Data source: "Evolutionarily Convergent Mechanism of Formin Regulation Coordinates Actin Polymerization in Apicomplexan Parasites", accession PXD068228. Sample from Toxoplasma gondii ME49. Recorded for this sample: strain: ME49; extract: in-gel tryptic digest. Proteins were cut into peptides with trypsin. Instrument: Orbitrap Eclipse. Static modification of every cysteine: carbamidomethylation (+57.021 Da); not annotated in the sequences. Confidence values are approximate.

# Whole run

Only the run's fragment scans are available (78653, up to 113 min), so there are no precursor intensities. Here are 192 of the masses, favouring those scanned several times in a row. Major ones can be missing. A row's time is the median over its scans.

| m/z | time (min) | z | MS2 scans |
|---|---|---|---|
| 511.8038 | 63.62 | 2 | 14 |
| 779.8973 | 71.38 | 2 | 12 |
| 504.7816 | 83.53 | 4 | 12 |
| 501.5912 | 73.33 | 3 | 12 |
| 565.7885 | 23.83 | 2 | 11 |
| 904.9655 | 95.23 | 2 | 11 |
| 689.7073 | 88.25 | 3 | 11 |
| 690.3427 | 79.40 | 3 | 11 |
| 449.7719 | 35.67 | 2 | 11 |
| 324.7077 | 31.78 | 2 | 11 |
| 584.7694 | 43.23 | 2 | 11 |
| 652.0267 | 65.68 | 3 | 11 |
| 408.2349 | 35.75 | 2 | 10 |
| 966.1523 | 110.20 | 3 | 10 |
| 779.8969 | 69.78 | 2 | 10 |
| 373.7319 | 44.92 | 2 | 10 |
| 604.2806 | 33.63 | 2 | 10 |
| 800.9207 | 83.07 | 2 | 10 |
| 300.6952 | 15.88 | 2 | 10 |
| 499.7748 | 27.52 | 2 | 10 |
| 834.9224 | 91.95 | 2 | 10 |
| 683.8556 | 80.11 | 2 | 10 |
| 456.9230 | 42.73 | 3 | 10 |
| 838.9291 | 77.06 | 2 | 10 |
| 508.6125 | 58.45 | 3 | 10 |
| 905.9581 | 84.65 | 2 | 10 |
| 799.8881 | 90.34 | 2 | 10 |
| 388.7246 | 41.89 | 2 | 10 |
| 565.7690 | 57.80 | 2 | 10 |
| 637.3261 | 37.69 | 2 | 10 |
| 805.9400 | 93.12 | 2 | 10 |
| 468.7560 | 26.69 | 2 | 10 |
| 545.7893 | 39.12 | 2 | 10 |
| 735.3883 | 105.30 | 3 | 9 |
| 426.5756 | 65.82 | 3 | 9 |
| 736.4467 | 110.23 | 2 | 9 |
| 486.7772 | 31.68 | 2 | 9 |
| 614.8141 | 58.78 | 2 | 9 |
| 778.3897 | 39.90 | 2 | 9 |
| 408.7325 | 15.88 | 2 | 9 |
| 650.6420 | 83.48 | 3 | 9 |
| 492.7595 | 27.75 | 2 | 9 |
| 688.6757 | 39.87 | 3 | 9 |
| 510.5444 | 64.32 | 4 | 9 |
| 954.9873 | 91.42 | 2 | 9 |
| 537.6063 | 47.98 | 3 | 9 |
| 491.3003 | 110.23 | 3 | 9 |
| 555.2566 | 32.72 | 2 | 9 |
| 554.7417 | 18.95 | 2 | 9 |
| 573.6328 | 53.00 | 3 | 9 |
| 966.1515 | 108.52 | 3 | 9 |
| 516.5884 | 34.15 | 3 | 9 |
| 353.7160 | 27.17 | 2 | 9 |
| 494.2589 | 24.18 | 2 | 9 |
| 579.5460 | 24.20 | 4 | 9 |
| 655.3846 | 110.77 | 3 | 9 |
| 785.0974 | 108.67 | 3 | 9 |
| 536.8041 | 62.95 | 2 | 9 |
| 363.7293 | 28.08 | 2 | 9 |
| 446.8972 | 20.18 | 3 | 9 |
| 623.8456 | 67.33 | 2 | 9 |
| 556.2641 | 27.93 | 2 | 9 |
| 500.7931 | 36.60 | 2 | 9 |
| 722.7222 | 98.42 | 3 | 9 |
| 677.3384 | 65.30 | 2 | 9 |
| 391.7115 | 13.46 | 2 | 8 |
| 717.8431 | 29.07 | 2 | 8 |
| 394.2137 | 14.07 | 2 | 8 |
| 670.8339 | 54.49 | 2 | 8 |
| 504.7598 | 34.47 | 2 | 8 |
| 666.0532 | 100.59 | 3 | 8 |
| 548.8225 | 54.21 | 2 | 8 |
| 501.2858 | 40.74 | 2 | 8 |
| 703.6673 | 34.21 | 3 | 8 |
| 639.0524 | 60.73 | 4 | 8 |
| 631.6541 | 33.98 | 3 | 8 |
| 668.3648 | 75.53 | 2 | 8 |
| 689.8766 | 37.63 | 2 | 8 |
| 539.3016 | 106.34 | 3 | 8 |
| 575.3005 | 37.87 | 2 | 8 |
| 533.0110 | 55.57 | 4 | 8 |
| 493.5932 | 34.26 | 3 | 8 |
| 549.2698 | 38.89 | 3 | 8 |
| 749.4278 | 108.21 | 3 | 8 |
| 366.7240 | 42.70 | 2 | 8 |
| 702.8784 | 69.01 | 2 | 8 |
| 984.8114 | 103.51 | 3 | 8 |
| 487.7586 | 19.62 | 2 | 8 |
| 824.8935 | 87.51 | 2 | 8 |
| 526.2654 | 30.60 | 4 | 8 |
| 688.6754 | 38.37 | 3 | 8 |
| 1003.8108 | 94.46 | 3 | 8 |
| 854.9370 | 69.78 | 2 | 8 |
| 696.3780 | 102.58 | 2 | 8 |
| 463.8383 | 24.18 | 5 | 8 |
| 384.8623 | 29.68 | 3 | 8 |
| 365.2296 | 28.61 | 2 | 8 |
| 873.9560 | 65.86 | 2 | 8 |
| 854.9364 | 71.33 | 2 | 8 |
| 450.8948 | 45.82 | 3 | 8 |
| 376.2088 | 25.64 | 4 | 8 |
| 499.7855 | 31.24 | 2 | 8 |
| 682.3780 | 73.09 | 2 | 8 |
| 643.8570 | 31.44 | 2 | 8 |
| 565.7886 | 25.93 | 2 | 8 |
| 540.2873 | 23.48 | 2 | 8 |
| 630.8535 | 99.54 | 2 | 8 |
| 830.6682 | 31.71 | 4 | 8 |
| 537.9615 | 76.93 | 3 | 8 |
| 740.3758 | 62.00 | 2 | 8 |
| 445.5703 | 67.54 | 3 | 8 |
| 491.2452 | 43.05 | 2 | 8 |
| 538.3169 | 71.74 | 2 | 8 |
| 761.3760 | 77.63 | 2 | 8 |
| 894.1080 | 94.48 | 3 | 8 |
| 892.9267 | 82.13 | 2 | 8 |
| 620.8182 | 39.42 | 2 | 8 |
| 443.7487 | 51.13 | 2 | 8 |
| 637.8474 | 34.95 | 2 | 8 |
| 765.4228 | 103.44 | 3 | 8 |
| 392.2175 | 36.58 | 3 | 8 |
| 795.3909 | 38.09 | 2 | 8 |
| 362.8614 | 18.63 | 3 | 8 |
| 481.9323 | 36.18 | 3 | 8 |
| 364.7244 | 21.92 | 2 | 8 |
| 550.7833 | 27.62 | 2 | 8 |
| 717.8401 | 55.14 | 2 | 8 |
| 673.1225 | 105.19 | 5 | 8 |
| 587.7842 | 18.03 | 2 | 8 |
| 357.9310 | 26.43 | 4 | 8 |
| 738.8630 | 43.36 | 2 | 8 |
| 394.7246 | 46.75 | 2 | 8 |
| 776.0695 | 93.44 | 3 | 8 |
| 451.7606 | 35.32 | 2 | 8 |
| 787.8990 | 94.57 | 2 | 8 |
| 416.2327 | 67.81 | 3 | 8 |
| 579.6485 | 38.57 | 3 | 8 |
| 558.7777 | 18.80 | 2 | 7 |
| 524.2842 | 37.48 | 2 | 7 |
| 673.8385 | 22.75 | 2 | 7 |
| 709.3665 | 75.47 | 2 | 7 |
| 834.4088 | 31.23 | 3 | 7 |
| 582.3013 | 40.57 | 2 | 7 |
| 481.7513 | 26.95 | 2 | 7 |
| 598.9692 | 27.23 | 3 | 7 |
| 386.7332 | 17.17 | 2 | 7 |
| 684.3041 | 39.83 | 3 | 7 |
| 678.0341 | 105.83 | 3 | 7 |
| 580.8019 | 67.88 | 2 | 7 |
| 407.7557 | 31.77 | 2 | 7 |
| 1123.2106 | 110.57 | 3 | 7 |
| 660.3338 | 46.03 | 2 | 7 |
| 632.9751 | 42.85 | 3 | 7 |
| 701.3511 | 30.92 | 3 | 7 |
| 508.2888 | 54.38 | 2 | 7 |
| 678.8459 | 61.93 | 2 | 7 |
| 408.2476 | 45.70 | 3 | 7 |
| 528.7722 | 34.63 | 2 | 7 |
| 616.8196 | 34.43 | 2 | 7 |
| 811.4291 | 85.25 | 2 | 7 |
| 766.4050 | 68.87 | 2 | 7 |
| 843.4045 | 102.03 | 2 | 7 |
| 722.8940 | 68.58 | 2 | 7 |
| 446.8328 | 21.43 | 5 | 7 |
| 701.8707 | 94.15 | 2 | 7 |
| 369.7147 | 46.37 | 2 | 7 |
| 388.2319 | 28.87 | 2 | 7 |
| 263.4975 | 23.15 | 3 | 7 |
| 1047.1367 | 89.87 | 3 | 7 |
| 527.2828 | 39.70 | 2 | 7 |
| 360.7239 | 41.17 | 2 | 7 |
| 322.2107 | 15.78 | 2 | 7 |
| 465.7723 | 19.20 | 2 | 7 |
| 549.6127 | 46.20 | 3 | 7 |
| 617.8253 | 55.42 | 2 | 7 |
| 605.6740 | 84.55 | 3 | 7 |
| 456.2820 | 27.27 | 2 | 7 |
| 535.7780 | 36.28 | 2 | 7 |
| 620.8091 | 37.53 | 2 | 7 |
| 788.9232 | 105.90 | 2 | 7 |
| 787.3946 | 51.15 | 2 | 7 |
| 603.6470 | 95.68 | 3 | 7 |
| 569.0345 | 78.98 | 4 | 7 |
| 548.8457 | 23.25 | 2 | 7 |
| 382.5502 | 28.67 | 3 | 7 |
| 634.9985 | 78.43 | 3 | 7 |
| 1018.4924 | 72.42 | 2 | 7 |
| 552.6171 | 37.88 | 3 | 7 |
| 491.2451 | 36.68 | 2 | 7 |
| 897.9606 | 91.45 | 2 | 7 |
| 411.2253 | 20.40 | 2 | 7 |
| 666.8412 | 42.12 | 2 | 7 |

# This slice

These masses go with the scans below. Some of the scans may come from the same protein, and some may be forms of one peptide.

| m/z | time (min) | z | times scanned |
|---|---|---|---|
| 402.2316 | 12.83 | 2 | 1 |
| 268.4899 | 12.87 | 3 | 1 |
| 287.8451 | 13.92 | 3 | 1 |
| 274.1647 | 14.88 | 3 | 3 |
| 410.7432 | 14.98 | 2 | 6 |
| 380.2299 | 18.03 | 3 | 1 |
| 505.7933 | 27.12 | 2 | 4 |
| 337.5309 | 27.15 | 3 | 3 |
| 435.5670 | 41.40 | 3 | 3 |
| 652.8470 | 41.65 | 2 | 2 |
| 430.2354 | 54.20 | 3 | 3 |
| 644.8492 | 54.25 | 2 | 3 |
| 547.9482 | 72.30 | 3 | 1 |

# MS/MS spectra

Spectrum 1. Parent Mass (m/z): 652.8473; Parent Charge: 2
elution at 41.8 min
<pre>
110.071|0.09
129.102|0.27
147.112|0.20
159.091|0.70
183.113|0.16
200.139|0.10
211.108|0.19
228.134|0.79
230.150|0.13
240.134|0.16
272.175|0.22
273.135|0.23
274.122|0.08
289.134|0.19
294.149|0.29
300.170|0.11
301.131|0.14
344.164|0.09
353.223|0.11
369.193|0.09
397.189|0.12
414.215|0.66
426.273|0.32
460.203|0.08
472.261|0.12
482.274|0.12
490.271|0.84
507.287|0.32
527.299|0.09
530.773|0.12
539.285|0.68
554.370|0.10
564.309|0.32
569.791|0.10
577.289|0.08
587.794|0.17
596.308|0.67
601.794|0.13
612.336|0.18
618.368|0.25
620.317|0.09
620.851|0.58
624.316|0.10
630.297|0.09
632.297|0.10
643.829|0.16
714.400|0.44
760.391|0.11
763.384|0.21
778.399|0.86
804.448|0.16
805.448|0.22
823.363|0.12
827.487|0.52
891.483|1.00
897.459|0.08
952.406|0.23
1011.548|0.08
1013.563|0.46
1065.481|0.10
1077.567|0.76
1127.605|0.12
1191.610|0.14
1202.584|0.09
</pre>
Fragment matches: 147.11 [y1 +K]; 294.15 [y2 +M(ox)]; 490.27 [y4 +PV]; 618.37 [y5 +K]; 778.40 [y6 +C]; 891.48 [y7 +L]; 1077.57 [y8 +W]; 539.29 [y8++]; 1191.61 [y9 +N]; 596.31 [y9++]; 228.13 [b2 +IN]; 414.22 [b3 +W]; 527.30 [b4 +L]; 1011.55 [b8]; 129.10 [y1-H2O]; 230.15 [y2-CH4SO]; 426.27 [y4-CH4SO]; 472.26 [y4-H2O]; 554.37 [y5-CH4SO]; 714.40 [y6-CH4SO]; 827.49 [y7-CH4SO]; 1013.56 [y8-CH4SO]; 507.29 [y8-CH4SO++]; 530.77 [y8-NH3++]; 1127.61 [y9-CH4SO]; 564.31 [y9-CH4SO++]; 587.79 [y9-NH3++]; 211.11 [b2-NH3]; 397.19 [b3-NH3]; 200.14 [a2]; 620.85 [p-CH4SO++]; 272.18 [internal WL-CO]; 273.14 [internal NW-CO]; 274.12 [internal LC]; 289.13 [internal CK]; 300.17 [internal WL]; 301.13 [internal NW]; 344.16 [internal PVM(ox)]; 460.20 [internal WLC]; 159.09 [imm(W)]
Likeliest peptide: INWLCKPVM(ox)K
Chance of being right: 99%
Could also be: none in contention
From: Ribosomal protein L15 (RPL15, A0A125YX57)

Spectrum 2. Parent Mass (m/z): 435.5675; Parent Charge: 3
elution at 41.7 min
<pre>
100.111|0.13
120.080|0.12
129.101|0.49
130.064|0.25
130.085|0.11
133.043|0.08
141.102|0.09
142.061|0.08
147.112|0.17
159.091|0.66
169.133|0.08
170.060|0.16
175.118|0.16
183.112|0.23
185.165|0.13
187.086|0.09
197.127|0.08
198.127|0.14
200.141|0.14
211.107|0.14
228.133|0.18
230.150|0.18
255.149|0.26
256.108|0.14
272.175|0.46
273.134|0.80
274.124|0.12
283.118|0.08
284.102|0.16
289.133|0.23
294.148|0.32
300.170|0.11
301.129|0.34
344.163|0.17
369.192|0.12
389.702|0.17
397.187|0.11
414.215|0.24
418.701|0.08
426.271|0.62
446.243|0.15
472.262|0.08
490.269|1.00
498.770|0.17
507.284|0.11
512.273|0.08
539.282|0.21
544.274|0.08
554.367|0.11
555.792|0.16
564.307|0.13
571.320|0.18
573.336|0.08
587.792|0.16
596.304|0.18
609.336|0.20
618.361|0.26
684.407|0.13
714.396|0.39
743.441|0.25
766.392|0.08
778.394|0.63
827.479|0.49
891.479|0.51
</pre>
Same neutral mass as scan 1, at another charge and at about the same time. Recurring here: that scan's y1, y2, y4, y5, y6, y7, y8++ and y9++.
Fragment matches: 147.11 [y1 +K]; 294.15 [y2 +M(ox)]; 490.27 [y4 +PV]; 618.36 [y5 +K]; 778.39 [y6 +C]; 389.70 [y6++]; 891.48 [y7 +L]; 446.24 [y7++]; 539.28 [y8++ +W]; 596.30 [y9++ +N]; 228.13 [b2 +IN]; 414.22 [b3 +W]; 129.10 [y1-H2O]; 130.09 [y1-NH3]; 230.15 [y2-CH4SO]; 426.27 [y4-CH4SO]; 554.37 [y5-CH4SO]; 714.40 [y6-CH4SO]; 827.48 [y7-CH4SO]; 507.28 [y8-CH4SO++]; 564.31 [y9-CH4SO++]; 587.79 [y9-NH3++]; 211.11 [b2-NH3]; 397.19 [b3-NH3]; 200.14 [a2]; 344.16 [internal PVM(ox)]; 133.04 [imm(C(cam))]; 159.09 [imm(W)]
Likeliest peptide: INWLCKPVM(ox)K
Chance of being right: 99%
Could also be: none in contention
From: Ribosomal protein L15 (RPL15, A0A125YX57)

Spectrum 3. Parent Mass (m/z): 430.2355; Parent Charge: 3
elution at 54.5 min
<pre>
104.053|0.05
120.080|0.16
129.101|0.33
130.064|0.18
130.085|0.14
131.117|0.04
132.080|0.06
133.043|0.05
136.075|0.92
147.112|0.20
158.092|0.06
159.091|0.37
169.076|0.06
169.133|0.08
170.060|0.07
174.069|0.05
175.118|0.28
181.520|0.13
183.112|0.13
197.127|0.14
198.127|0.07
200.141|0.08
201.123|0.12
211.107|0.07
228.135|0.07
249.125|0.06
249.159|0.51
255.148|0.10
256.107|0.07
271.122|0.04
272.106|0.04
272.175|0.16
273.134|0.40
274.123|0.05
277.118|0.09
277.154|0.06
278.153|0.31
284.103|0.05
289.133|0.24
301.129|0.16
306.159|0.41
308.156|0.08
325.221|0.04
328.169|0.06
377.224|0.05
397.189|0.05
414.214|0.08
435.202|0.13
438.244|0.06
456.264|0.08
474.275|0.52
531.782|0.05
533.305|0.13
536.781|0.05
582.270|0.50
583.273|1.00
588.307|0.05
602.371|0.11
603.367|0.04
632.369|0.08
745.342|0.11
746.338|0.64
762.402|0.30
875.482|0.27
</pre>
Compared with scan 1, the neutral mass is about 16.00 Da lighter. The peaks in common include scan 1's b2, b3 and y1. Shifted by that mass: scan 1's y2 to 278.15, y4 to 474.28, y5 to 602.37, y6 to 762.40, y7 to 875.48.
Fragment matches: 147.11 [y1 +K]; 278.15 [y2 +M]; 377.22 [y3 +V]; 474.28 [y4 +P]; 602.37 [y5 +K]; 762.40 [y6 +C]; 875.48 [y7 +L]; 438.24 [y7++]; 588.31 [y9++ +NW]; 228.14 [b2 +IN]; 414.21 [b3 +W]; 129.10 [y1-H2O]; 130.09 [y1-NH3]; 456.26 [y4-H2O]; 211.11 [b2-NH3]; 397.19 [b3-NH3]; 200.14 [a2]; 325.22 [internal KPV]; 328.17 [internal PVM]; 104.05 [imm(M)]; 133.04 [imm(C(cam))]; 159.09 [imm(W)]
Likeliest peptide: INWLCKPVMK
Chance of being right: 99%
Could also be: none in contention
From: Ribosomal protein L15 (RPL15, A0A125YX57)

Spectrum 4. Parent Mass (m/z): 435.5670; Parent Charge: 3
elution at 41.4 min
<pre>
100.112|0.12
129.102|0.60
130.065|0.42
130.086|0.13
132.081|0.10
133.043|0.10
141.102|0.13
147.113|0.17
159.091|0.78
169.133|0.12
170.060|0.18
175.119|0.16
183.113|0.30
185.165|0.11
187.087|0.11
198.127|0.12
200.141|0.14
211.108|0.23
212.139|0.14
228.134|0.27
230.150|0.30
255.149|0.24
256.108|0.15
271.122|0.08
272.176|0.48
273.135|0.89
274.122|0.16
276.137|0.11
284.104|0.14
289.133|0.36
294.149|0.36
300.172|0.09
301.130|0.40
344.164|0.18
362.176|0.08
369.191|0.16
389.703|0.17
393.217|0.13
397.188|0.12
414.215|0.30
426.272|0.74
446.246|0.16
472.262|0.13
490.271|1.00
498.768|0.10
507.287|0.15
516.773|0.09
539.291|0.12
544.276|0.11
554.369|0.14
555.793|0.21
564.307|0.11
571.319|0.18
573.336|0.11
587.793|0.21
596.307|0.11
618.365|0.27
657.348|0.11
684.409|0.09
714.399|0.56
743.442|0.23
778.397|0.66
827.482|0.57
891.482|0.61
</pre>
Same neutral mass as scan 1, at another charge and at about the same time. The peaks in common include scan 1's b3, y1, y2, y4, y5, y6, y7 and y9++.
Fragment matches: 147.11 [y1 +K]; 294.15 [y2 +M(ox)]; 393.22 [y3 +V]; 490.27 [y4 +P]; 618.37 [y5 +K]; 778.40 [y6 +C]; 389.70 [y6++]; 891.48 [y7 +L]; 446.25 [y7++]; 596.31 [y9++ +NW]; 228.13 [b2 +IN]; 414.22 [b3 +W]; 129.10 [y1-H2O]; 130.09 [y1-NH3]; 230.15 [y2-CH4SO]; 276.14 [y2-H2O]; 426.27 [y4-CH4SO]; 472.26 [y4-H2O]; 554.37 [y5-CH4SO]; 714.40 [y6-CH4SO]; 827.48 [y7-CH4SO]; 564.31 [y9-CH4SO++]; 587.79 [y9-NH3++]; 211.11 [b2-NH3]; 397.19 [b3-NH3]; 200.14 [a2]; 344.16 [internal PVM(ox)]; 133.04 [imm(C(cam))]; 159.09 [imm(W)]
Likeliest peptide: INWLCKPVM(ox)K
Chance of being right: 99%
Could also be: none in contention
From: Ribosomal protein L15 (RPL15, A0A125YX57)

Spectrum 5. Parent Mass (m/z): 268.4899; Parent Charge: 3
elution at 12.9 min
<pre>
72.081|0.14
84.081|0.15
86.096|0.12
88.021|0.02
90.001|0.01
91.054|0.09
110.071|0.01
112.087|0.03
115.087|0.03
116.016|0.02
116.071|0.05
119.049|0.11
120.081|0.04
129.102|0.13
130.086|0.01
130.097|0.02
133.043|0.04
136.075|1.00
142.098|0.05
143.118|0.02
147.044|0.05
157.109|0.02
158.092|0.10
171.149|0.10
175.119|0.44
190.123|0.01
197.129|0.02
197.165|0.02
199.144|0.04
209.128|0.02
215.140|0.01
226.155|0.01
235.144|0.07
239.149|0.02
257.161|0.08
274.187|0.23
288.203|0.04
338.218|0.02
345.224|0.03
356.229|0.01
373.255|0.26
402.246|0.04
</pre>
Fragment matches: 175.12 [y1 +R]; 288.20 [y2 +L]; 345.22 [y3 +G]; 402.25 [y4 +G]; 157.11 [y1-H2O]; 158.09 [y1-NH3]; 84.08 [imm(K-NH3)]; 86.10 [imm(L/I)]; 112.09 [imm(R-NH3)]; 133.04 [imm(C(cam))]
Likeliest peptide: KICGGLR
Chance of being right: 99%
Could also be: none in contention
From: Ribosomal protein L15 (RPL15, A0A125YX57)

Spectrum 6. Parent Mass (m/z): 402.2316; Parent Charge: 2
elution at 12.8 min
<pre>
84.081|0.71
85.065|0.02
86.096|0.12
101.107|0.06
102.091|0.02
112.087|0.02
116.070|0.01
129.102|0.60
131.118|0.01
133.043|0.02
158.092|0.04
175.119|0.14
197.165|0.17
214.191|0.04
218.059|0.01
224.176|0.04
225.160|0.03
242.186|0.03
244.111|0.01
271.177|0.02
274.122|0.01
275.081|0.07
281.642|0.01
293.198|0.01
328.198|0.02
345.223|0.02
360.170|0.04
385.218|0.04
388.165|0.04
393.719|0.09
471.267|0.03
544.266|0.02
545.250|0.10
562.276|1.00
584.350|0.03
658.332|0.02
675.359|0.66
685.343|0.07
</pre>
Fragment matches: 175.12 [y1 +R]; 345.22 [y3 +GL]; 562.28 [y5 +CG]; 281.64 [y5++]; 675.36 [y6 +I]; 242.19 [b2 +KI]; 158.09 [y1-NH3]; 271.18 [y2-NH3]; 328.20 [y3-NH3]; 385.22 [y4-NH3]; 545.25 [y5-NH3]; 658.33 [y6-NH3]; 224.18 [b2-H2O]; 225.16 [b2-NH3]; 101.11 [a1]; 214.19 [a2]; 393.72 [p-NH3++]; 218.06 [internal CG]; 274.12 [internal IC]; 275.08 [internal CGG]; 388.17 [internal ICGG]; 84.08 [imm(K-NH3)]; 86.10 [imm(L/I)]; 112.09 [imm(R-NH3)]; 133.04 [imm(C(cam))]
Likeliest peptide: KICGGLR
Chance of being right: 99%
Could also be: none in contention
From: Ribosomal protein L15 (RPL15, A0A125YX57)

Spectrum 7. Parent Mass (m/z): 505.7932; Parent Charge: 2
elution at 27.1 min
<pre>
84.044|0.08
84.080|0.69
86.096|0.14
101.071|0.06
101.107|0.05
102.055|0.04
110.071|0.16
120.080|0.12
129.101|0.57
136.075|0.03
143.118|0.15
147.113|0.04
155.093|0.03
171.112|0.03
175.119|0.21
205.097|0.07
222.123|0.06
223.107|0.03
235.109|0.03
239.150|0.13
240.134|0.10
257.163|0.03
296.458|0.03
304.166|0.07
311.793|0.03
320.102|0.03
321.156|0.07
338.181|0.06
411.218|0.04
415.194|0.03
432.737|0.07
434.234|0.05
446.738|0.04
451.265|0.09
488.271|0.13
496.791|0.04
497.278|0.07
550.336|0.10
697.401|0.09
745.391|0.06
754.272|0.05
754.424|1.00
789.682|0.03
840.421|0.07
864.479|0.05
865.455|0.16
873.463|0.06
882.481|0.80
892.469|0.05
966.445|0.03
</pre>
Fragment matches: 175.12 [y1 +R]; 338.18 [y2 +Y]; 451.27 [y3 +I]; 550.34 [y4 +V]; 697.40 [y5 +F]; 754.42 [y6 +G]; 882.48 [y7 +Q]; 257.16 [b2 +KQ]; 321.16 [y2-NH3]; 434.23 [y3-NH3]; 865.46 [y7-NH3]; 239.15 [b2-H2O]; 240.13 [b2-NH3]; 222.12 [b4-H2O++]; 101.11 [a1]; 496.79 [p-H2O++]; 497.28 [p-NH3++]; 205.10 [internal GF]; 304.17 [internal GFV]; 84.04 [imm(Q-NH3)]; 84.08 [imm(K-NH3)]; 86.10 [imm(L/I)]; 101.07 [imm(Q)]; 120.08 [imm(F)]; 136.08 [imm(Y)]
Likeliest peptide: KQGFVIYR
Chance of being right: 99%
Could also be: none in contention
From: Ribosomal protein L15 (RPL15, A0A125YX57)

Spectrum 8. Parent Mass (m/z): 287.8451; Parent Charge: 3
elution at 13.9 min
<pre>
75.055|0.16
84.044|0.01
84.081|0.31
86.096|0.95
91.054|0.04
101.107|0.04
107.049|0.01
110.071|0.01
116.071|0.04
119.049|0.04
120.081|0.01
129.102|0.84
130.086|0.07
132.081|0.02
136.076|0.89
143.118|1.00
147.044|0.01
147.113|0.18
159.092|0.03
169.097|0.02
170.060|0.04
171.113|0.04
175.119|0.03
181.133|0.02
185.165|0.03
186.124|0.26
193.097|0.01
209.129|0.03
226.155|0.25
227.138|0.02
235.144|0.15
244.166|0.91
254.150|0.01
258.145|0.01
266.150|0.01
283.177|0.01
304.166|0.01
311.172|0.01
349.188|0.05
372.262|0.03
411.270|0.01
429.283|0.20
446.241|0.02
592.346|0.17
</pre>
Fragment matches: 147.11 [y1 +K]; 244.17 [y2 +P]; 372.26 [y3 +K]; 429.28 [y4 +G]; 592.35 [y5 +Y]; 171.11 [b2 +GI]; 129.10 [y1-H2O]; 130.09 [y1-NH3]; 226.16 [y2-H2O]; 227.14 [y2-NH3]; 411.27 [y4-H2O]; 143.12 [a2]; 186.12 [internal GK]; 283.18 [internal GKP]; 349.19 [internal YGK]; 446.24 [internal YGKP]; 84.08 [imm(K-NH3)]; 86.10 [imm(L/I)]; 101.11 [imm(K)]; 136.08 [imm(Y)]
Likeliest peptide: GIVYGKPK
Chance of being right: 99%
Could also be: none in contention
From: Ribosomal protein L15 (RPL15, A0A125YX57)

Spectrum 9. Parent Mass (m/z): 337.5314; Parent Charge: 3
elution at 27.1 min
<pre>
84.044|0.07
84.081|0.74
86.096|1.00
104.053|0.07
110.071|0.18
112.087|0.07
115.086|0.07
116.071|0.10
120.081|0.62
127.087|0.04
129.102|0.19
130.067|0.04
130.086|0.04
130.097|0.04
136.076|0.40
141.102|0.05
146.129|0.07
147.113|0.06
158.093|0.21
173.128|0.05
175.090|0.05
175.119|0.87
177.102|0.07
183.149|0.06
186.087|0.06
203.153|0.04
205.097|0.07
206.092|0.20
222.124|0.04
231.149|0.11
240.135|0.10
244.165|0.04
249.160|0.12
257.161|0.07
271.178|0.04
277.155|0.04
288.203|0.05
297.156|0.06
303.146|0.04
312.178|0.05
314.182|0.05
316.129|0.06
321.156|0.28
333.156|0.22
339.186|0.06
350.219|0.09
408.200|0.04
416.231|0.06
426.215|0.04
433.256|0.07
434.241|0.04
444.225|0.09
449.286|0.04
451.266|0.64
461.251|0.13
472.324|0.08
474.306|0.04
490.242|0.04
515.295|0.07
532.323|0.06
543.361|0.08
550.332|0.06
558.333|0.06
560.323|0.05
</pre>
Same neutral mass as scan 7, in a different charge state and at about the same time. Shared peaks include that scan's b2, y1, y3 and y4.
Fragment matches: 175.12 [y1 +R]; 451.27 [y3 +IY]; 550.33 [y4 +V]; 257.16 [b2 +KQ]; 314.18 [b3 +G]; 461.25 [b4 +F]; 560.32 [b5 +V]; 158.09 [y1-NH3]; 321.16 [y2-NH3]; 433.26 [y3-H2O]; 434.24 [y3-NH3]; 532.32 [y4-H2O]; 240.14 [b2-NH3]; 120.08 [b2-H2O++]; 297.16 [b3-NH3]; 444.23 [b4-NH3]; 222.12 [b4-H2O++]; 177.10 [internal GF-CO]; 186.09 [internal QG]; 205.10 [internal GF]; 249.16 [internal IY-CO]; 277.16 [internal IY]; 333.16 [internal QGF]; 84.04 [imm(Q-NH3)]; 84.08 [imm(K-NH3)]; 86.10 [imm(L/I)]; 112.09 [imm(R-NH3)]; 136.08 [imm(Y)]
Likeliest peptide: KQGFVIYR
Chance of being right: 99%
Could also be: none in contention
From: Ribosomal protein L15 (RPL15, A0A125YX57)

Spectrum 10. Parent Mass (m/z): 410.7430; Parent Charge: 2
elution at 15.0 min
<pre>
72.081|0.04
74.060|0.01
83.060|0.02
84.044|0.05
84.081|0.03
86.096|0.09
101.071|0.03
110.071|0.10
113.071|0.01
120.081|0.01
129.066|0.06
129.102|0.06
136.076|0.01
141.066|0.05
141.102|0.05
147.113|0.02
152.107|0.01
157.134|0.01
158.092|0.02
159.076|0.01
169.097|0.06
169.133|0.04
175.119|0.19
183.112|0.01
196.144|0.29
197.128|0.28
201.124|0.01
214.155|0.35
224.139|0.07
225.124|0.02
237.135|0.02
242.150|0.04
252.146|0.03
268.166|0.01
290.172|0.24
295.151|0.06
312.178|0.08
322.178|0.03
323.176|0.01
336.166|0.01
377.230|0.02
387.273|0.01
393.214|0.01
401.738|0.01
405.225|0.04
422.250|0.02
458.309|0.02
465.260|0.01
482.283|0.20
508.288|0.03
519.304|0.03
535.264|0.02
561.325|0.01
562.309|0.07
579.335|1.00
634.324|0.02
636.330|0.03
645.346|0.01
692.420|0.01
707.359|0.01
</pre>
Fragment matches: 175.12 [y1 +R]; 312.18 [y2 +H]; 482.28 [y4 +AV]; 579.34 [y5 +P]; 290.17 [y5++]; 692.42 [y6 +L]; 242.15 [b2 +QL]; 158.09 [y1-NH3]; 295.15 [y2-NH3]; 465.26 [y4-NH3]; 562.31 [y5-NH3]; 224.14 [b2-H2O]; 225.12 [b2-NH3]; 322.18 [b3-NH3]; 393.21 [b4-NH3]; 101.07 [a1]; 214.16 [a2]; 401.74 [p-H2O++]; 141.10 [internal PA-CO]; 169.10 [internal PA]; 237.14 [internal VH]; 268.17 [internal PAV]; 405.23 [internal PAVH]; 72.08 [imm(V)]; 84.04 [imm(Q-NH3)]; 86.10 [imm(L/I)]; 110.07 [imm(H)]
Likeliest peptide: QLPAVHR
Chance of being right: 99%
Could also be: none in contention
From: Ribosomal protein L15 (RPL15, A0A125YX57)

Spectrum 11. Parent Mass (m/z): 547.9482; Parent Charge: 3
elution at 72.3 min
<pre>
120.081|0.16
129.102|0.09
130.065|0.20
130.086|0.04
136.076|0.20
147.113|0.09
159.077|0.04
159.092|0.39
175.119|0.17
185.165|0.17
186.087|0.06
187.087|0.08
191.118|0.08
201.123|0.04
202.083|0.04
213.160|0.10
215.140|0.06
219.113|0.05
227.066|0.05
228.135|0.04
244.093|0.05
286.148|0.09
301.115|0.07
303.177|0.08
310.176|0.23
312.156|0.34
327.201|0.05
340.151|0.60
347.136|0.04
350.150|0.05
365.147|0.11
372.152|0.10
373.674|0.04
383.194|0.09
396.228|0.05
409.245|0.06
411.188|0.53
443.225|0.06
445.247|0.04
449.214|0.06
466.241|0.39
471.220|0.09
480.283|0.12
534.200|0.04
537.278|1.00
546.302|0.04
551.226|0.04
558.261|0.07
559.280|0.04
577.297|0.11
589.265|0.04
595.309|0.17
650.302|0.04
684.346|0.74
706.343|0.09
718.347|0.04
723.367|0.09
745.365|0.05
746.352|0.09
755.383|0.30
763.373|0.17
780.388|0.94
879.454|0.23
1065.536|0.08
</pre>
Fragment matches: 147.11 [y1 +K]; 310.18 [y2 +Y]; 409.25 [y3 +V]; 480.28 [y4 +A]; 595.31 [y5 +D]; 723.37 [y6 +Q]; 780.39 [y7 +G]; 879.45 [y8 +V]; 1065.54 [y9 +W]; 213.16 [b2 +VL]; 327.20 [b3 +N]; 577.30 [b5 +SY]; 763.37 [b6 +W]; 129.10 [y1-H2O]; 130.09 [y1-NH3]; 706.34 [y6-NH3]; 396.23 [b4-H2O]; 745.37 [b6-H2O]; 746.35 [b6-NH3]; 185.17 [a2]; 301.12 [internal GQD]; 347.14 [internal NSY-H2O]; 365.15 [internal NSY]; 372.15 [internal GQDA]; 551.23 [internal NSYW]; 136.08 [imm(Y)]; 159.09 [imm(W)]
Likeliest peptide: VLNSYWVGQDAVYK
Chance of being right: 99%
Could also be: none in contention
From: Ribosomal protein L15 (RPL15, A0A125YX57)

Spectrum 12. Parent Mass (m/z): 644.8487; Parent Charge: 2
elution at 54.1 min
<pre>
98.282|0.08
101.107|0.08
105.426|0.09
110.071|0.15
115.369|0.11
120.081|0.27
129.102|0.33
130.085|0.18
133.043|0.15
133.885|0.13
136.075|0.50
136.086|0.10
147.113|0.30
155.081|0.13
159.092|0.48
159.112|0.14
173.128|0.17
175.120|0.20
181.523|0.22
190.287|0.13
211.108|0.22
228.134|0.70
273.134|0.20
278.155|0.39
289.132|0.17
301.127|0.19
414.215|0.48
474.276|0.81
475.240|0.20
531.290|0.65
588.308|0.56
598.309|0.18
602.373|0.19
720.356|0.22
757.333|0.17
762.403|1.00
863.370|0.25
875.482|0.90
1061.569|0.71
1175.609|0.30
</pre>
The same neutral mass as scan 3, at another charge and at about the same time. Shared peaks include that scan's b3, y1, y2, y4, y5, y6, y7 and y9++.
Fragment matches: 147.11 [y1 +K]; 278.16 [y2 +M]; 474.28 [y4 +PV]; 602.37 [y5 +K]; 762.40 [y6 +C]; 875.48 [y7 +L]; 1061.57 [y8 +W]; 531.29 [y8++]; 1175.61 [y9 +N]; 588.31 [y9++]; 228.13 [b2 +IN]; 414.22 [b3 +W]; 129.10 [y1-H2O]; 130.09 [y1-NH3]; 211.11 [b2-NH3]; 289.13 [internal CK]; 101.11 [imm(K)]; 133.04 [imm(C(cam))]; 159.09 [imm(W)]
Likeliest peptide: INWLCKPVMK
Chance of being right: 99%
Could also be: none in contention
From: Ribosomal protein L15 (RPL15, A0A125YX57)

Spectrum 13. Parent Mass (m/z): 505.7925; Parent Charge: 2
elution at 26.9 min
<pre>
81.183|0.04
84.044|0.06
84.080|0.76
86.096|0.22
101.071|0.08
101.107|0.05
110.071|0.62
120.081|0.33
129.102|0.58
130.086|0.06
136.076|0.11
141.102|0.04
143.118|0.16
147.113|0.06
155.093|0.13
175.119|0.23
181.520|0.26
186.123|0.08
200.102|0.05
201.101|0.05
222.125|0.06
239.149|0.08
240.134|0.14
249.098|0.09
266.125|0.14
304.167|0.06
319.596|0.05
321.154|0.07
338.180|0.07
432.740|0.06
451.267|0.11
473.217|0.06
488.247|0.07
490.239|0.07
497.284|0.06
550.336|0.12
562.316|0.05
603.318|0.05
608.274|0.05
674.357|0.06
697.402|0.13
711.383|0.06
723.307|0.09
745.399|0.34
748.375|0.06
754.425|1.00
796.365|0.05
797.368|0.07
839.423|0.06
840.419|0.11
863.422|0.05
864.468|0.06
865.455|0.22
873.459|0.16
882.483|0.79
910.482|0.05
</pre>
The same precursor as scan 7 and at about the same time. The peaks in common include that scan's y1, y2, y3, y4, y5, y6 and y7.
Fragment matches: 175.12 [y1 +R]; 338.18 [y2 +Y]; 451.27 [y3 +I]; 550.34 [y4 +V]; 697.40 [y5 +F]; 754.43 [y6 +G]; 882.48 [y7 +Q]; 321.15 [y2-NH3]; 865.46 [y7-NH3]; 239.15 [b2-H2O]; 240.13 [b2-NH3]; 222.13 [b4-H2O++]; 101.11 [a1]; 497.28 [p-NH3++]; 304.17 [internal GFV]; 84.04 [imm(Q-NH3)]; 84.08 [imm(K-NH3)]; 86.10 [imm(L/I)]; 101.07 [imm(Q)]; 120.08 [imm(F)]; 136.08 [imm(Y)]
Likeliest peptide: KQGFVIYR
Chance of being right: 99%
Could also be: none in contention
From: Ribosomal protein L15 (RPL15, A0A125YX57)

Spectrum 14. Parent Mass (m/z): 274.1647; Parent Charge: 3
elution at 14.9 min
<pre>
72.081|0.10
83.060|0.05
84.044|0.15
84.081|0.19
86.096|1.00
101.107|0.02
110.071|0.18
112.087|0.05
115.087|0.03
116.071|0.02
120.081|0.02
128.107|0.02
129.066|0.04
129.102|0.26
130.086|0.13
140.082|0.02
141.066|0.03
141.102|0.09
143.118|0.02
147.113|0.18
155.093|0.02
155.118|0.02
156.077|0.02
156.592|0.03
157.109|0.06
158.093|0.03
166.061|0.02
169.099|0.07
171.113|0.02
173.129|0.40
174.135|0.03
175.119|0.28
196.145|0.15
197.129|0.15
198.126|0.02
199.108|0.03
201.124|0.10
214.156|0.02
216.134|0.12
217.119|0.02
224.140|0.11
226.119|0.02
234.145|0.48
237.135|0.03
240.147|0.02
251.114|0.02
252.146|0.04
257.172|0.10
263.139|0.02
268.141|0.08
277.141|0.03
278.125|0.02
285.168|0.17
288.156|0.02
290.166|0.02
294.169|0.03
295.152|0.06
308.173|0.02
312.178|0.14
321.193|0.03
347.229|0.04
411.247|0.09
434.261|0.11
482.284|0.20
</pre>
The same neutral mass as scan 10, in a different charge state and at about the same time. Shared peaks include scan 10's y1, y2 and y4.
Fragment matches: 175.12 [y1 +R]; 312.18 [y2 +H]; 156.59 [y2++]; 411.25 [y3 +V]; 482.28 [y4 +A]; 157.11 [y1-H2O]; 158.09 [y1-NH3]; 294.17 [y2-H2O]; 295.15 [y2-NH3]; 224.14 [b2-H2O]; 321.19 [b3-H2O]; 214.16 [a2]; 308.17 [internal AVH]; 72.08 [imm(V)]; 84.04 [imm(Q-NH3)]; 86.10 [imm(L/I)]; 110.07 [imm(H)]; 112.09 [imm(R-NH3)]
Likeliest peptide: QLPAVHR
Chance of being right: 99%
Could also be: none in contention
From: Ribosomal protein L15 (RPL15, A0A125YX57)

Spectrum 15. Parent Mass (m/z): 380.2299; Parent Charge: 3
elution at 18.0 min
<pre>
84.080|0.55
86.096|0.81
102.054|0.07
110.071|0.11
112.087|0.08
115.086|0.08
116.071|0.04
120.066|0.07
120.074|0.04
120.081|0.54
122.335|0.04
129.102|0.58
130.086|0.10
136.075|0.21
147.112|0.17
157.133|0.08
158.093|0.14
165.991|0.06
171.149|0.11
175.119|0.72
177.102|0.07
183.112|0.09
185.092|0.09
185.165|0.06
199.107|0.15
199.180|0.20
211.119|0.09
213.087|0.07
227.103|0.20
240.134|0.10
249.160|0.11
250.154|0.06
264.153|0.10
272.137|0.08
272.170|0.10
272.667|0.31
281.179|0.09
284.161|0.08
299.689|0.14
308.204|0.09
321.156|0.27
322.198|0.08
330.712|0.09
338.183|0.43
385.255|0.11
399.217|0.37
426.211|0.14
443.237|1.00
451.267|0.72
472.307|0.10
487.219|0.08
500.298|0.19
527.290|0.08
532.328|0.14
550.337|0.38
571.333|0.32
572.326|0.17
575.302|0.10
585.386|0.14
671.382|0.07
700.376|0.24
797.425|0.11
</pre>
Against scan 9, this peptide measures about 128.10 Da heavier. Shared peaks include scan 9's y1, y3 and y4. Moved by the same mass: that scan's b2 to 385.26 (b3 here).
Fragment matches: 175.12 [y1 +R]; 338.18 [y2 +Y]; 451.27 [y3 +I]; 550.34 [y4 +V]; 129.10 [b2++ +KK]; 385.26 [b3 +Q]; 158.09 [y1-NH3]; 321.16 [y2-NH3]; 532.33 [y4-H2O]; 571.33 [b5-H2O]; 671.38 [b6-NH3]; 84.08 [imm(K-NH3)]; 86.10 [imm(L/I)]; 112.09 [imm(R-NH3)]; 120.08 [imm(F)]; 136.08 [imm(Y)]
Likeliest peptide: KKQGFVIYR
Chance of being right: 99%
Could also be: none in contention
From: Ribosomal protein L15 (RPL15, A0A125YX57)

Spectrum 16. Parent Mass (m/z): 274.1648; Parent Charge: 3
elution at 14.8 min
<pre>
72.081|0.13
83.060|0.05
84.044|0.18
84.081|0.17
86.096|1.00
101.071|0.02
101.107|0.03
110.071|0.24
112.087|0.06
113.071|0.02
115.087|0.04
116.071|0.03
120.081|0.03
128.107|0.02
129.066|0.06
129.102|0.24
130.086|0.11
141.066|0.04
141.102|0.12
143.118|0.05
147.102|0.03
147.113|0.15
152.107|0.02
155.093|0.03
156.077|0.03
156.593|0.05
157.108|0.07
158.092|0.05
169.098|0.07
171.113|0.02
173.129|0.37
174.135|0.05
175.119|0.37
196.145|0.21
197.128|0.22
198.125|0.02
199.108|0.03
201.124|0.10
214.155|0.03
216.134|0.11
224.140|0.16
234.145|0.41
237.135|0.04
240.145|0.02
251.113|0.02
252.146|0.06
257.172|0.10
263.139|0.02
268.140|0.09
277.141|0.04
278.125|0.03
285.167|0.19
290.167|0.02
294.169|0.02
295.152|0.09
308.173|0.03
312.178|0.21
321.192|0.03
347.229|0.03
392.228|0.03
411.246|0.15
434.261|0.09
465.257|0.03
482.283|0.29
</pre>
The same precursor as scan 14 and at about the same time. Shared peaks include that scan's y1, y2, y2++, y3 and y4.
Fragment matches: 175.12 [y1 +R]; 312.18 [y2 +H]; 156.59 [y2++]; 411.25 [y3 +V]; 482.28 [y4 +A]; 157.11 [y1-H2O]; 158.09 [y1-NH3]; 294.17 [y2-H2O]; 295.15 [y2-NH3]; 465.26 [y4-NH3]; 224.14 [b2-H2O]; 321.19 [b3-H2O]; 392.23 [b4-H2O]; 101.07 [a1]; 214.16 [a2]; 141.10 [internal PA-CO]; 143.12 [internal AV-CO]; 169.10 [internal PA]; 171.11 [internal AV]; 237.14 [internal VH]; 308.17 [internal AVH]; 72.08 [imm(V)]; 84.04 [imm(Q-NH3)]; 86.10 [imm(L/I)]; 110.07 [imm(H)]; 112.09 [imm(R-NH3)]
Likeliest peptide: QLPAVHR
Chance of being right: 99%
Could also be: none in contention
From: Ribosomal protein L15 (RPL15, A0A125YX57)

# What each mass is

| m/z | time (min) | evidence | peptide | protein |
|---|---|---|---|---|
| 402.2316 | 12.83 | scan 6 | KICGGLR | RPL15 |
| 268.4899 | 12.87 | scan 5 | KICGGLR | RPL15 |
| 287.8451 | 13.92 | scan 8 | GIVYGKPK | RPL15 |
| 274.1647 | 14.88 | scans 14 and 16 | QLPAVHR | RPL15 |
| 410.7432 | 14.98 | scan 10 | QLPAVHR | RPL15 |
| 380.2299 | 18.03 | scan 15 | KKQGFVIYR | RPL15 |
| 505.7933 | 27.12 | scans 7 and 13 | KQGFVIYR | RPL15 |
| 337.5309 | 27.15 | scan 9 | KQGFVIYR | RPL15 |
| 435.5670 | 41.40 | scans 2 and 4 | INWLCKPVM(ox)K | RPL15 |
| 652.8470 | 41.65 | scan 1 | INWLCKPVM(ox)K | RPL15 |
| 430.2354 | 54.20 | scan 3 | INWLCKPVMK | RPL15 |
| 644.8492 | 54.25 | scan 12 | INWLCKPVMK | RPL15 |
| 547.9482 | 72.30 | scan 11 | VLNSYWVGQDAVYK | RPL15 |

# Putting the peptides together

- Scans 1, 2, 3, 4, 5, 6, 7, 8, 9, 10, 11, 12, 13, 14, 15 and 16: 7 peptides of Ribosomal protein L15 (RPL15, A0A125YX57). These scans cover residues 32-38, 55-63, 78-85, 109-129 and 149-158 of its 205 residues.